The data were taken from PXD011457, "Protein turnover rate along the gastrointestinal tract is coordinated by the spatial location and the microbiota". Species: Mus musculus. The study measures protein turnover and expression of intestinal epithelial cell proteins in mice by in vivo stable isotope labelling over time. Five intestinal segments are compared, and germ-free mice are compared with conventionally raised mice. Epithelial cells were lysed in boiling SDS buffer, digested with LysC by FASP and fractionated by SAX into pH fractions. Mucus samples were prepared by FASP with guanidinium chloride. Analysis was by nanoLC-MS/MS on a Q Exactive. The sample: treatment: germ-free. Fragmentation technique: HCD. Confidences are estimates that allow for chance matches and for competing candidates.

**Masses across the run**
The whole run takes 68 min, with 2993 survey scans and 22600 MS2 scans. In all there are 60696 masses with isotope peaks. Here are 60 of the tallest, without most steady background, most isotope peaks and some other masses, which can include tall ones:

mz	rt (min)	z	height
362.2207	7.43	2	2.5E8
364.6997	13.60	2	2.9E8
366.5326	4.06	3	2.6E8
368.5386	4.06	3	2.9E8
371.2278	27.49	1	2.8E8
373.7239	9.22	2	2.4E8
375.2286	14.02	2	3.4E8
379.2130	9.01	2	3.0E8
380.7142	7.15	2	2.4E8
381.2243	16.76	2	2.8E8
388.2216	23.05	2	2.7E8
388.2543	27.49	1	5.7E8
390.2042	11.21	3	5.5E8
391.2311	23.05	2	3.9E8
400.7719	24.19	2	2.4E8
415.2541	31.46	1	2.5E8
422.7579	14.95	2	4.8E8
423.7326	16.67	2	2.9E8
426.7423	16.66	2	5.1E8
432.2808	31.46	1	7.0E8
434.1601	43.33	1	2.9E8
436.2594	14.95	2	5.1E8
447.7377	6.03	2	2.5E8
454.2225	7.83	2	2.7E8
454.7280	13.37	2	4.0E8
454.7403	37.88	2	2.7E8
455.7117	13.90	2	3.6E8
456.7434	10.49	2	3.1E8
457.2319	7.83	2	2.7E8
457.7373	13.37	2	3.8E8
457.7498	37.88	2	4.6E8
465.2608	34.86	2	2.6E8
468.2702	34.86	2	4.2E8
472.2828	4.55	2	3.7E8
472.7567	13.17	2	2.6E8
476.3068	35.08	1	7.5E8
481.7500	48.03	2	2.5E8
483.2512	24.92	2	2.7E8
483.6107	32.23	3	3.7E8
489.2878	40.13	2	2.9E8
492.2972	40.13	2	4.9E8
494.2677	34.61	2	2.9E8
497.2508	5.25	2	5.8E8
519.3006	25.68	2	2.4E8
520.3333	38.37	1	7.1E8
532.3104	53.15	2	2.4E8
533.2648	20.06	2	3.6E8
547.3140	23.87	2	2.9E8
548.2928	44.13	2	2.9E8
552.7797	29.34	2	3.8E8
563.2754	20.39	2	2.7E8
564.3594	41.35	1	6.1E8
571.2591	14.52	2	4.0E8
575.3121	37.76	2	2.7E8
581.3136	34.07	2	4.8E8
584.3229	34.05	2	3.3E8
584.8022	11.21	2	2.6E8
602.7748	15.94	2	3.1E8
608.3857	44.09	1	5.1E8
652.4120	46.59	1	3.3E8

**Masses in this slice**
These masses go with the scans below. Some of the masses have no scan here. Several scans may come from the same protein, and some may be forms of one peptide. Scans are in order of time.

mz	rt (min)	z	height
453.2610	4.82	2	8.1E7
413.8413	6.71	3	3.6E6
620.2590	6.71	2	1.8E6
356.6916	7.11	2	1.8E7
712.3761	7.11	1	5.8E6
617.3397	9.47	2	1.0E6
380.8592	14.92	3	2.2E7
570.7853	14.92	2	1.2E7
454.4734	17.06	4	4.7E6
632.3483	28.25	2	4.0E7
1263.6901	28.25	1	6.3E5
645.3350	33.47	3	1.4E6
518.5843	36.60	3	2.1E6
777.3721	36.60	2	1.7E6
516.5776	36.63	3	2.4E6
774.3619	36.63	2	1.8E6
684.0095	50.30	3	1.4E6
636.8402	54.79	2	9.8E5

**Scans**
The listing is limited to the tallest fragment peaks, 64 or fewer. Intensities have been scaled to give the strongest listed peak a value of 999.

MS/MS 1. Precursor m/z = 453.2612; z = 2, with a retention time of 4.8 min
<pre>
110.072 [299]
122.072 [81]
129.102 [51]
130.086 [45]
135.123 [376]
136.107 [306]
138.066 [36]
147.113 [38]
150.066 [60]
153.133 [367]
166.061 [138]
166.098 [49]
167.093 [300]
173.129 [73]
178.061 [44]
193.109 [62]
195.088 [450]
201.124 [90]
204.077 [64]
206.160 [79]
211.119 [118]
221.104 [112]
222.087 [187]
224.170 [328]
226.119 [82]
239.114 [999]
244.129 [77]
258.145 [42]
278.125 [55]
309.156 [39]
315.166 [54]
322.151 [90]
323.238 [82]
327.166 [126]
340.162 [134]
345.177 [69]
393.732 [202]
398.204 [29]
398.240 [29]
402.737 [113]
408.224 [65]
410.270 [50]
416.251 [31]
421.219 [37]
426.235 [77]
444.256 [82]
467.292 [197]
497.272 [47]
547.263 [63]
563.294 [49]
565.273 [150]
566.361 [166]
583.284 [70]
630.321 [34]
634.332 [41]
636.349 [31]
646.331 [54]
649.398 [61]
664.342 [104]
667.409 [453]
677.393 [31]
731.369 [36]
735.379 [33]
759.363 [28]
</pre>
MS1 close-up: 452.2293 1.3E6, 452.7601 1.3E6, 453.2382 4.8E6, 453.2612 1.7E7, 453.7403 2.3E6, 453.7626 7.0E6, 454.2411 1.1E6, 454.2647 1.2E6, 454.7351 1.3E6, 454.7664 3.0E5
Peak labels: 110.072 imm H; 135.123 y1-H2O; 136.107 y1-NH3; 153.133 y1; 173.129 int(TV-CO); 201.124 int(TV); 206.160 y2-H2O; 211.119 a2; 221.104 b2-H2O; 224.170 y2; 226.119 int(VGS-H2O); 239.114 b2; 244.129 int(VGS); 258.145 int(TVG); 315.166 int(GSVA); 322.151 b3-H2O; 323.238 y3; 340.162 b3; 345.177 int(TVGS); 393.732 y8-H2O 2+; 402.737 y8 2+; 410.270 y4; 421.219 b4-H2O; 444.256 precursor-H2O 2+; 467.292 y5; 565.273 b6-H2O; 566.361 y6; 583.284 b6; 649.398 y7-H2O; 664.342 b7-H2O; 667.409 y7; 735.379 b8-H2O
Top candidate: THTVGSVAK[Label:13C(6)] (prob. 99%)

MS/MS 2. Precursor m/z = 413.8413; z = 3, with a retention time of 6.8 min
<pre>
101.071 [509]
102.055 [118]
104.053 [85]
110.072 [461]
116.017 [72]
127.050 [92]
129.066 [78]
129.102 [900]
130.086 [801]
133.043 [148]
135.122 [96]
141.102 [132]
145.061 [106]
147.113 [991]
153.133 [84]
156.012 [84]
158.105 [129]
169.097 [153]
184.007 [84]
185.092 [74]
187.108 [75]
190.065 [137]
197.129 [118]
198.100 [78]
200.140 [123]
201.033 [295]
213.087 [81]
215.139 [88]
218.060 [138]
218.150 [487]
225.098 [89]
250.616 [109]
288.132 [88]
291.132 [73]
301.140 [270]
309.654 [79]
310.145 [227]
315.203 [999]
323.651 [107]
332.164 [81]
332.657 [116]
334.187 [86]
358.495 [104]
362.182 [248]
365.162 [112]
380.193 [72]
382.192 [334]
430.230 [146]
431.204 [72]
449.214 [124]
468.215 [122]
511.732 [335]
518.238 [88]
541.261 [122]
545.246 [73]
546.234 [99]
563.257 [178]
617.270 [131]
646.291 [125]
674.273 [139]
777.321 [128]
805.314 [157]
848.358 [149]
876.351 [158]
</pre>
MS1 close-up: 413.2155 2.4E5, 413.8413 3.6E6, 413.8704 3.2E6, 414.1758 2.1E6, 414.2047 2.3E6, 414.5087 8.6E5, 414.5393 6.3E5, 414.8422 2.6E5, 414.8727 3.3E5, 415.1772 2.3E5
Peak labels: 102.055 imm E; 104.053 imm M; 129.102 y1-H2O; 130.086 y1-NH3; 133.043 imm C(cam); 147.113 y1; 190.065 a2; 200.140 y2-H2O; 218.060 b2; 218.150 y2; 332.164 y3-NH3; 382.192 y6 2+; 468.215 y8 2+; 511.732 y9 2+; 546.234 int(EREM)
Top candidate: GC[Carbamidomethyl]SGDEREMAK (prob. 99%)

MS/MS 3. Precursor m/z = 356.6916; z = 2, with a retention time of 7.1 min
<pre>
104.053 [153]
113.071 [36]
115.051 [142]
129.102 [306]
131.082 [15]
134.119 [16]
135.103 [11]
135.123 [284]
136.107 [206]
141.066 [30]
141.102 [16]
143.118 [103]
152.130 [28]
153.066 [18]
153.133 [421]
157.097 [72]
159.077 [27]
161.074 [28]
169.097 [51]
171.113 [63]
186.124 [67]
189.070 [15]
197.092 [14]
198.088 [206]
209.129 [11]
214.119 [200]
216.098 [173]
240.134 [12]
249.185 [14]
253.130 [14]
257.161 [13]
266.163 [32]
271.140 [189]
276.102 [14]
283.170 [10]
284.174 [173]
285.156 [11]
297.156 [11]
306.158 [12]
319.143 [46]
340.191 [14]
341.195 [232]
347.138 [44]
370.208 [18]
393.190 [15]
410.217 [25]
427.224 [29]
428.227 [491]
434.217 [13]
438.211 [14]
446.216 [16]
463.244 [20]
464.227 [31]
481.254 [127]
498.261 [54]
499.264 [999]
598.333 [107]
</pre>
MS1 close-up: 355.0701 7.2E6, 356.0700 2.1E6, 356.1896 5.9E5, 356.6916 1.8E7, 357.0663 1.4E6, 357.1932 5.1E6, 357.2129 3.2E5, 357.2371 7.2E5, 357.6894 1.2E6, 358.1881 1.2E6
Peak labels: 104.053 imm M; 115.051 b2; 129.102 int(GV-CO); 131.082 int(AS-CO); 135.123 y1-H2O; 136.107 y1-NH3; 141.066 int(AS-H2O); 143.118 int(VA-CO); 153.133 y1; 157.097 int(GV); 159.077 int(AS); 161.074 int(GM-CO); 171.113 int(VA); 186.124 a3; 189.070 int(GM); 198.088 int(ASG-H2O); 214.119 b3; 216.098 int(ASG); 257.161 a4; 266.163 y2-H2O; 276.102 int(SGM); 284.174 y2; 285.156 b4; 341.195 y3; 347.138 int(ASGM); 410.217 y4-H2O; 428.227 y4; 481.254 y5-H2O; 499.264 y5; 598.333 y6
Top candidate: GGVASGMK[Label:13C(6)] (prob. 99%)

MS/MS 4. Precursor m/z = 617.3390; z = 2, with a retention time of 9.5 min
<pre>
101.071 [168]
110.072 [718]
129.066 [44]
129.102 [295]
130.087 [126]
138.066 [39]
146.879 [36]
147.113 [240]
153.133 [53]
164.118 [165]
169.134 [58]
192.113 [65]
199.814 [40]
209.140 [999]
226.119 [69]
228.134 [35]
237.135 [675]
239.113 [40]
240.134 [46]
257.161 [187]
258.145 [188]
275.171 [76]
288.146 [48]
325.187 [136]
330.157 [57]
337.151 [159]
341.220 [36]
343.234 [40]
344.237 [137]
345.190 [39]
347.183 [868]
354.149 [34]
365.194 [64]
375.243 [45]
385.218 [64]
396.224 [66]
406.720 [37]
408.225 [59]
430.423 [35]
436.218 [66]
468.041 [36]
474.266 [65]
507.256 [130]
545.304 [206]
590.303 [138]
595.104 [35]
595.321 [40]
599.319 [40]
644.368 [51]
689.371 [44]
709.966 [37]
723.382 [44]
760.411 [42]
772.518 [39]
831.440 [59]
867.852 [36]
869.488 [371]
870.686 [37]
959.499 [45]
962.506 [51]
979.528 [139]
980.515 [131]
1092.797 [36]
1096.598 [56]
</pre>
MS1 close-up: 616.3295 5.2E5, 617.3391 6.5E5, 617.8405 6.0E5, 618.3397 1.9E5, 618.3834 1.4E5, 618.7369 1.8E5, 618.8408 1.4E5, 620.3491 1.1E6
Peak labels: 101.071 imm Q; 110.072 imm H; 129.102 y1-H2O; 130.087 y1-NH3; 147.113 y1; 209.140 a2; 226.119 int(QP); 228.134 int(VQ); 237.135 b2; 257.161 y2-H2O; 258.145 y2-NH3; 275.171 y2; 325.187 int(VQP); 345.190 b6 2+; 347.183 b3-H2O; 365.194 b3; 385.218 y3-H2O; 396.224 int(PQVA); 474.266 y4; 545.304 y5; 590.303 b5; 595.321 int(PQVAAQ); 644.368 y6; 689.371 b6; 760.411 b7; 831.440 b8; 869.488 y8; 959.499 b9; 980.515 y9-NH3; 1096.598 y10
Top candidate: HVQPQVAAQQK (prob. 99%)

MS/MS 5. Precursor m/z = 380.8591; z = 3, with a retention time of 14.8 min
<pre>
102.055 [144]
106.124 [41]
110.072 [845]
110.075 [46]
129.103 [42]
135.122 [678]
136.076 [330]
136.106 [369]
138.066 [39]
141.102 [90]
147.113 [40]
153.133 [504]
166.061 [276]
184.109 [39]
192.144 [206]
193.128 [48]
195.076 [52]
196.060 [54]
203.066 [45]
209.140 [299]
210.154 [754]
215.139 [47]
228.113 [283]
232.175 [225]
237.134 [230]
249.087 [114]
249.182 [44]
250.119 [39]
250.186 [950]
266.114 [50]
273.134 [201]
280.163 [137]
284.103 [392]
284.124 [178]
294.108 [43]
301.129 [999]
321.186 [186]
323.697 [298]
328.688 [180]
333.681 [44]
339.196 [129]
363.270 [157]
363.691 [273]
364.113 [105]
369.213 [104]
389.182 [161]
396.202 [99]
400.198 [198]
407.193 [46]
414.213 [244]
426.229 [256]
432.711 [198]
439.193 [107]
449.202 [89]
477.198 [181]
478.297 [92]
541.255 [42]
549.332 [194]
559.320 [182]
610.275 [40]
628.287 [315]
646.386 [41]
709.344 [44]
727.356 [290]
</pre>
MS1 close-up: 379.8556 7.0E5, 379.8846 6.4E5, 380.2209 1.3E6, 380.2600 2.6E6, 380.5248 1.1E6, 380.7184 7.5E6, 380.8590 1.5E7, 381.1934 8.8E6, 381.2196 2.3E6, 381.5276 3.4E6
Peak labels: 102.055 imm E; 110.072 imm H; 135.122 y1-H2O; 136.076 imm Y; 136.106 y1-NH3; 153.133 y1; 192.144 y2-H2O; 193.128 y2-NH3; 210.154 y2; 321.186 y3-H2O; 339.196 y3; 396.202 b3-H2O; 400.198 int(YHV); 414.213 b3; 426.229 y4; 432.711 y8 2+; 439.193 int(HVSD); 541.255 y5; 610.275 y6-H2O; 628.287 y6; 709.344 y7-H2O; 727.356 y7
Top candidate: LYHVSDSEGK[Label:13C(6)] (prob. 99%)

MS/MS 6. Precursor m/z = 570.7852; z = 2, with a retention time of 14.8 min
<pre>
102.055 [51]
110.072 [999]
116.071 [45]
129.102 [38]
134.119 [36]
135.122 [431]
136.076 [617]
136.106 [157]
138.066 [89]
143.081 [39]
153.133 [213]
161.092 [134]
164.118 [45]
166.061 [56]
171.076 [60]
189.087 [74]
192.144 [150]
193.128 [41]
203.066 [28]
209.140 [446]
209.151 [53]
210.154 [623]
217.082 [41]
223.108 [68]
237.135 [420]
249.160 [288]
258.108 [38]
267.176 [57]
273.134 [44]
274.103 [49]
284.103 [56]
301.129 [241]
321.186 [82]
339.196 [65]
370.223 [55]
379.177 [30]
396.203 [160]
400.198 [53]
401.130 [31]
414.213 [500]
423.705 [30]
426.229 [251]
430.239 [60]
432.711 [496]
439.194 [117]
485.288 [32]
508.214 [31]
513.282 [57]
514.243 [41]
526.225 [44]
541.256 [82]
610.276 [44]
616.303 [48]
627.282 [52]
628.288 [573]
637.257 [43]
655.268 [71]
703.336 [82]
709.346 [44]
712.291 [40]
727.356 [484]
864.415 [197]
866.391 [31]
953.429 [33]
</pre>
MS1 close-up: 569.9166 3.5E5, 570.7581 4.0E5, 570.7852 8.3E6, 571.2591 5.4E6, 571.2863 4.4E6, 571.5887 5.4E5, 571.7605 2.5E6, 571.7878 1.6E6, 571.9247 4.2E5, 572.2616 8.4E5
The same neutral mass as scan 5, at another charge and at about the same time. The peaks in common include that scan's y1, y2, y3, y4, y5, y6, y7 and y8 2+.
Peak labels: 102.055 imm E; 110.072 imm H; 135.122 y1-H2O; 136.076 imm Y; 136.106 y1-NH3; 153.133 y1; 189.087 int(SE-CO); 192.144 y2-H2O; 193.128 y2-NH3; 203.066 int(SD); 209.140 int(HV-CO); 210.154 y2; 217.082 int(SE); 237.135 int(HV); 249.160 a2; 273.134 int(YH-CO); 274.103 int(SEG); 301.129 int(YH); 321.186 y3-H2O; 339.196 y3; 396.203 b3-H2O; 400.198 int(YHV); 414.213 b3; 423.705 y8-H2O 2+; 426.229 y4; 432.711 y8 2+; 439.194 int(HVSD); 485.288 a4; 513.282 b4; 514.243 y9 2+; 541.256 y5; 610.276 y6-H2O; 628.288 y6; 709.346 y7-H2O; 727.356 y7; 864.415 y8
Top candidate: LYHVSDSEGK[Label:13C(6)] (prob. 99%)

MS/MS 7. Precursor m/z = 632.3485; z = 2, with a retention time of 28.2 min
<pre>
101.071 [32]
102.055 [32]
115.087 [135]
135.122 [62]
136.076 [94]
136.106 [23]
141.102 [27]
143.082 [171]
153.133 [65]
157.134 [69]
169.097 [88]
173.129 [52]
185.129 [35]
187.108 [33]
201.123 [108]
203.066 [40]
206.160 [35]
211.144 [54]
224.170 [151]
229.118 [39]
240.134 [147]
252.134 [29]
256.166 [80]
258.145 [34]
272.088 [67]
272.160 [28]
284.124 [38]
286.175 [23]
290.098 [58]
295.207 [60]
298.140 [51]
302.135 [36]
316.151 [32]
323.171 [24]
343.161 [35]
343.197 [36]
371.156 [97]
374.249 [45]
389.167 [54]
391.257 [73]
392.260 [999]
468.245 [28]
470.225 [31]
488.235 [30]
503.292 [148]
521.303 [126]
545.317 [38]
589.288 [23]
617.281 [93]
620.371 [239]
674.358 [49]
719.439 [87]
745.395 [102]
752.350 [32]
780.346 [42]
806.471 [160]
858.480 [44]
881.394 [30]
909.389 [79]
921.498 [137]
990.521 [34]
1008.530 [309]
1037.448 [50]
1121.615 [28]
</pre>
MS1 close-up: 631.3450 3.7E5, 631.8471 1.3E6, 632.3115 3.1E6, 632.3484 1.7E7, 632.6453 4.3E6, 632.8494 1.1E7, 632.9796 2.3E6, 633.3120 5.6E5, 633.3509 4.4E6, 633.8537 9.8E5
Peak labels: 102.055 imm E; 115.087 a2; 135.122 y1-H2O; 136.106 y1-NH3; 141.102 int(PA-CO); 143.082 b2; 153.133 y1; 157.134 int(AI-CO); 169.097 int(PA); 173.129 int(IS-CO); 185.129 int(AI); 187.108 int(SV); 201.123 int(IS); 203.066 int(SD); 206.160 y2-H2O; 224.170 y2; 229.118 int(VE); 240.134 int(PAA); 256.166 b3; 272.088 int(SDS-H2O); 272.160 int(AIS); 284.124 int(DSV-H2O); 286.175 int(SVV); 290.098 int(SDS); 295.207 y3; 298.140 int(EPA); 302.135 int(DSV); 316.151 int(ISD); 343.197 b4; 374.249 y4-H2O; 389.167 int(SDSV); 392.260 y4; 503.292 y5-H2O; 521.303 y5; 620.371 y6; 719.439 y7; 806.471 y8; 921.498 y9; 990.521 y10-H2O; 1008.530 y10; 1121.615 y11
Top candidate: AAISDSVVEPAAK[Label:13C(6)] (prob. 99%)

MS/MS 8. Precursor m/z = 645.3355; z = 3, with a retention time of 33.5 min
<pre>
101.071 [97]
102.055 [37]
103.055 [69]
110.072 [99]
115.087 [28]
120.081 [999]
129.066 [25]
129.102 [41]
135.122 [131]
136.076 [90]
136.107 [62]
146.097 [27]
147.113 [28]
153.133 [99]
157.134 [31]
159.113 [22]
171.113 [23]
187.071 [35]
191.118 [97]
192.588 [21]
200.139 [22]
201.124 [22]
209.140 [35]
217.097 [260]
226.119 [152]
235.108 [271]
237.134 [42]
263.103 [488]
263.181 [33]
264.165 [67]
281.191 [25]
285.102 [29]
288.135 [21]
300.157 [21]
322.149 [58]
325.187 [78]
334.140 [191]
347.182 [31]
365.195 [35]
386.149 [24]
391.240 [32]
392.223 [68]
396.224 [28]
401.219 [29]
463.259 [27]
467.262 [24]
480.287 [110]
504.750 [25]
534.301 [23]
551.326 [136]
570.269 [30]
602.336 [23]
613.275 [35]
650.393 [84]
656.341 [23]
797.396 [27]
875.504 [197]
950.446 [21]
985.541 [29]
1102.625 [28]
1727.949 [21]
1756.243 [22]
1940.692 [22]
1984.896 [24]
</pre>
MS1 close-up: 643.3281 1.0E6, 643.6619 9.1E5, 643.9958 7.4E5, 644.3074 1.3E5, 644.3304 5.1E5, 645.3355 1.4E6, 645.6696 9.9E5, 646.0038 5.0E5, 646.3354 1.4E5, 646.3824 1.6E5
Peak labels: 101.071 imm Q; 110.072 imm H; 120.081 imm F; 135.122 y1-H2O; 136.107 y1-NH3; 153.133 y1; 171.113 int(VA); 187.071 int(DA); 209.140 int(HV-CO); 226.119 int(QP); 235.108 a2; 237.134 int(HV); 263.103 b2; 263.181 y2-H2O; 264.165 y2-NH3; 281.191 y2; 285.102 int(M[Oxidation]H); 300.157 int(DAL); 325.187 int(VQP); 334.140 b3; 365.195 int(HVQ); 386.149 int(TM[Oxidation]H); 391.240 y3-H2O; 392.223 y3-NH3; 396.224 int(PQVA); 463.259 y4-NH3; 467.262 int(PQVAA); 480.287 y4; 534.301 y5-NH3; 551.326 y5; 570.269 b10-NH3 2+; 650.393 y6; 875.504 y8; 1102.625 y10
Top candidate: FDALTM[Oxidation]HVQPQVAAQQK[Label:13C(6)] (prob. 99%)

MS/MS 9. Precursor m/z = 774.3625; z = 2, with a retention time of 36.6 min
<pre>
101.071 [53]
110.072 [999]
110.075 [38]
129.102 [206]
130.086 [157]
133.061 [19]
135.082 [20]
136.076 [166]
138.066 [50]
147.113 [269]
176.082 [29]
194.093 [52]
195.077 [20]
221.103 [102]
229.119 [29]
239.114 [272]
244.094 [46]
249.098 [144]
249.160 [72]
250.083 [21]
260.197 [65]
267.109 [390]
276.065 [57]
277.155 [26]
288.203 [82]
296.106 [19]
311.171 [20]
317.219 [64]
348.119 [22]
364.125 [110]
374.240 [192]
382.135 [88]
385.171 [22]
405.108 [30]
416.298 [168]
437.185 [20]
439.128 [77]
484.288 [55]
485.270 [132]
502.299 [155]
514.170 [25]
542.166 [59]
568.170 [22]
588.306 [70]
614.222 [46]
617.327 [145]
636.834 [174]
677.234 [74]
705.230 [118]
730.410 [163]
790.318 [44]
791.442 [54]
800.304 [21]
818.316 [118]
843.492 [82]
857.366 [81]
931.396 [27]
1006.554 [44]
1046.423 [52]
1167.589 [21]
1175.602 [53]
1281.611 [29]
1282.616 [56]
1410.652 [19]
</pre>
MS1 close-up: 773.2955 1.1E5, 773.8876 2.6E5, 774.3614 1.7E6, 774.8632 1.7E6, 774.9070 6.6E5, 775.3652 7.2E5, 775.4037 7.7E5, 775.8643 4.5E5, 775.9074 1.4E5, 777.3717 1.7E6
Peak labels: 101.071 imm Q; 110.072 imm H; 129.102 y1-H2O; 130.086 y1-NH3; 136.076 imm Y; 147.113 y1; 229.119 int(LD); 239.114 a2; 244.094 int(DQ); 249.098 b2-H2O; 249.160 int(YI-CO); 260.197 y2; 267.109 b2; 276.065 int(DC[Carbamidomethyl]); 277.155 int(YI); 317.219 y3; 364.125 b3-H2O; 374.240 y4; 382.135 b3; 405.108 int(EDC[Carbamidomethyl]); 437.185 int(C[Carbamidomethyl]YI); 439.128 int(DC[Carbamidomethyl]Y); 485.270 y5-NH3; 502.299 y5; 514.170 a4; 542.166 b4; 568.170 int(EDC[Carbamidomethyl]Y); 617.327 y6; 677.234 a5; 705.230 b5; 730.410 y7; 790.318 a6; 800.304 b6-H2O; 818.316 b6; 843.492 y8; 931.396 b7; 1006.554 y9; 1046.423 b8; 1281.611 y11; 1410.652 y12
Top candidate: HEDC[Carbamidomethyl]YILDQGGLK (prob. 99%)

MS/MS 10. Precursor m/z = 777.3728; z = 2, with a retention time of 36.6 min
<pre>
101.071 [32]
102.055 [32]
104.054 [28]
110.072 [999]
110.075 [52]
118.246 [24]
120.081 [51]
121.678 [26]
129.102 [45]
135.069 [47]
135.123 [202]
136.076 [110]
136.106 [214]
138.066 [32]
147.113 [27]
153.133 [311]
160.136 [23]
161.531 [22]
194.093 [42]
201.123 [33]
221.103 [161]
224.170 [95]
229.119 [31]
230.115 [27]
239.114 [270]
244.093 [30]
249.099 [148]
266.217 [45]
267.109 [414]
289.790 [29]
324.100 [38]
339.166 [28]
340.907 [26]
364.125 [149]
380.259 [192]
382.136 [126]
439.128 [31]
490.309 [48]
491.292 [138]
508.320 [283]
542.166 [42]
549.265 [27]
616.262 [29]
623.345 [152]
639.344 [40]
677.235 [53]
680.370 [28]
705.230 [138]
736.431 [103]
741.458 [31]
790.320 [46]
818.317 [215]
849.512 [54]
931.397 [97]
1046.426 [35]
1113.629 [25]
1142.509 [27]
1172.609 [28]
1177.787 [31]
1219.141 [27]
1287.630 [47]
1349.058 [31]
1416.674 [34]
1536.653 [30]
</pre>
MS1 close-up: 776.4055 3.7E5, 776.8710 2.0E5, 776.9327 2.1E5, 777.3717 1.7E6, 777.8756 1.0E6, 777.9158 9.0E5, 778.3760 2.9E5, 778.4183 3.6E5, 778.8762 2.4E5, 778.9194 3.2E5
Against scan 9, this peptide measures about 6.02 Da heavier. Recurring here: scan 9's b2, b3, b4, b5, b6, b7 and b8. Moved by the same mass: that scan's y1 to 153.133, y2 to 266.217, y4 to 380.259, y5 to 508.320, y6 to 623.345.
Peak labels: 101.071 imm Q; 102.055 imm E; 110.072 imm H; 135.123 y1-H2O; 136.076 imm Y; 136.106 y1-NH3; 153.133 y1; 201.123 int(LD-CO); 229.119 int(LD); 239.114 a2; 244.093 int(DQ); 249.099 b2-H2O; 266.217 y2; 267.109 b2; 324.100 int(C[Carbamidomethyl]Y); 364.125 b3-H2O; 380.259 y4; 382.136 b3; 439.128 int(DC[Carbamidomethyl]Y); 491.292 y5-NH3; 508.320 y5; 542.166 b4; 616.262 b10 2+; 623.345 y6; 677.235 a5; 705.230 b5; 736.431 y7; 790.320 a6; 818.317 b6; 849.512 y8; 931.397 b7; 1046.426 b8; 1172.609 y10; 1287.630 y11; 1416.674 y12
Top candidate: HEDC[Carbamidomethyl]YILDQGGLK[Label:13C(6)] (prob. 99%)

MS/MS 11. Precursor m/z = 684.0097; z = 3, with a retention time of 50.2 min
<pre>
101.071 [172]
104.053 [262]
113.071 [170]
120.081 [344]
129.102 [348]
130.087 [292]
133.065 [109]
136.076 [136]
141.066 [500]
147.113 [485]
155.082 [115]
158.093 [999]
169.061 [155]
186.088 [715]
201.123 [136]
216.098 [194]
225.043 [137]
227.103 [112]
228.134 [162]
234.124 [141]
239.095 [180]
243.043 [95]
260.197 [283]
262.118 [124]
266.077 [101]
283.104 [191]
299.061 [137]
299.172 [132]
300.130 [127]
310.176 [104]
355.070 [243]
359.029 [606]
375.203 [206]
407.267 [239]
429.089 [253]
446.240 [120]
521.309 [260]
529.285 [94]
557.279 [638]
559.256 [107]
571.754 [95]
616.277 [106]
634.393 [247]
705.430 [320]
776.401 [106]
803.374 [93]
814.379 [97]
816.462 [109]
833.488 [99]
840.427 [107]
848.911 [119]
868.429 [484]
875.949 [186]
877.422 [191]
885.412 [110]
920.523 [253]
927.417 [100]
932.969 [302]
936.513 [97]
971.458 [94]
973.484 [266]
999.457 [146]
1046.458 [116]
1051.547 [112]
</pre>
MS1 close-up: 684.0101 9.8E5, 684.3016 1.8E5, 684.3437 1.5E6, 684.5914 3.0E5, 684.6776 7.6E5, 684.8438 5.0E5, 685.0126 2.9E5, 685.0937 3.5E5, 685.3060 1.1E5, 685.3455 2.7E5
Peak labels: 101.071 imm Q; 104.053 imm M; 120.081 imm F; 129.102 y1-H2O; 130.087 y1-NH3; 147.113 y1; 158.093 a2; 169.061 b2-NH3; 186.088 b2; 216.098 int(SQ); 228.134 int(LN); 234.124 int(NF-CO); 260.197 y2; 262.118 int(NF); 283.104 b3-NH3; 299.172 int(ALN); 300.130 b3; 375.203 int(LNF); 407.267 y3; 446.240 int(ALNF); 521.309 y4; 634.393 y5; 705.430 y6; 776.401 y14 2+; 816.462 y7-NH3; 833.488 y7; 840.427 y15 2+; 875.949 y16 2+; 920.523 y8; 932.969 y17 2+; 999.457 b10
Top candidate: NANAQERSGAMSQALNFIK (prob. 99%)

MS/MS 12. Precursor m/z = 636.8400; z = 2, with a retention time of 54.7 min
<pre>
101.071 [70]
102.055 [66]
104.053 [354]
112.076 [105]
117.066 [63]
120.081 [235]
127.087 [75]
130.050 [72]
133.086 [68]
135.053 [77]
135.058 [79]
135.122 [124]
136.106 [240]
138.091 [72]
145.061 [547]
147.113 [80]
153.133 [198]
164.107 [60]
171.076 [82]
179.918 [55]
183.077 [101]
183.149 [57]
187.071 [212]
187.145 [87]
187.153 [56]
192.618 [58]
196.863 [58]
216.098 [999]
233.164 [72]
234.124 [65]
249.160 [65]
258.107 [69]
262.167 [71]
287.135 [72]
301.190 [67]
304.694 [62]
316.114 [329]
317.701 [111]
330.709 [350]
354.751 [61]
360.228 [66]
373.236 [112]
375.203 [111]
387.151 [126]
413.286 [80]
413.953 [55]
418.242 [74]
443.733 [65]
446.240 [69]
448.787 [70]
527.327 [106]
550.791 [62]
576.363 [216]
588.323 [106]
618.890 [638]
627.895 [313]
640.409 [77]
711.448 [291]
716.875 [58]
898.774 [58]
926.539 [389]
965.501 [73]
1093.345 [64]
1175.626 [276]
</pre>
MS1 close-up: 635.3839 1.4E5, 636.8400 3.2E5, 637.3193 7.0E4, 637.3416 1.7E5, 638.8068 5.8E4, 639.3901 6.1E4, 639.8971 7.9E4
Peak labels: 101.071 imm Q; 104.053 imm M; 117.066 a2; 120.081 imm F; 135.122 y1-H2O; 136.106 y1-NH3; 145.061 b2; 153.133 y1; 216.098 b3; 287.135 int(SQA); 375.203 int(LNF); 413.286 y3; 446.240 int(ALNF); 527.327 y4; 640.409 y5; 711.448 y6; 926.539 y8
Top candidate: SGAMSQALNFIK[Label:13C(6)] (prob. 99%)

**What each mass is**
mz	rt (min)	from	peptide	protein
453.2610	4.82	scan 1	THTVGSVAK[Label:13C(6)]	Vil1
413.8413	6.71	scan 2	GC[Carbamidomethyl]SGDEREMAK	Vil1
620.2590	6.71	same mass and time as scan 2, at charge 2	GC[Carbamidomethyl]SGDEREMAK	Vil1
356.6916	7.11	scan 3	GGVASGMK[Label:13C(6)]	Vil1 (or a close relative)
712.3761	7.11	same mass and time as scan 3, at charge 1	GGVASGMK[Label:13C(6)]	Vil1 (or a close relative)
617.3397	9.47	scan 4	HVQPQVAAQQK	Vil1
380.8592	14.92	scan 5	LYHVSDSEGK[Label:13C(6)]	Vil1
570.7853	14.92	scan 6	LYHVSDSEGK[Label:13C(6)]	Vil1
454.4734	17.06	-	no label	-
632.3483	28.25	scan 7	AAISDSVVEPAAK[Label:13C(6)]	Vil1
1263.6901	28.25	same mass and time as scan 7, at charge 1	AAISDSVVEPAAK[Label:13C(6)]	Vil1
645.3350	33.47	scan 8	FDALTM[Oxidation]HVQPQVAAQQK[Label:13C(6)]	Vil1
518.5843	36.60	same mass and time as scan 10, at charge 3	HEDC[Carbamidomethyl]YILDQGGLK[Label:13C(6)]	Vil1
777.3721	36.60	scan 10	HEDC[Carbamidomethyl]YILDQGGLK[Label:13C(6)]	Vil1
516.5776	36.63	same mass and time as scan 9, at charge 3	HEDC[Carbamidomethyl]YILDQGGLK	Vil1
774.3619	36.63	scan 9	HEDC[Carbamidomethyl]YILDQGGLK	Vil1
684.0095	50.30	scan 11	NANAQERSGAMSQALNFIK	Vil1
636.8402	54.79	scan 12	SGAMSQALNFIK[Label:13C(6)]	Vil1

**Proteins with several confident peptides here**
- Scans 1, 2, 3, 4, 5, 6, 7, 8, 9, 10, 11 and 12: 10 peptides of Villin-1 (Vil1, Q62468). These scans cover residues 120-127, 238-250, 255-264, 282-294, 302-320, 361-369, 375-391 and 561-571 of its 827 residues. 1 of the peptides could also come from a close relative.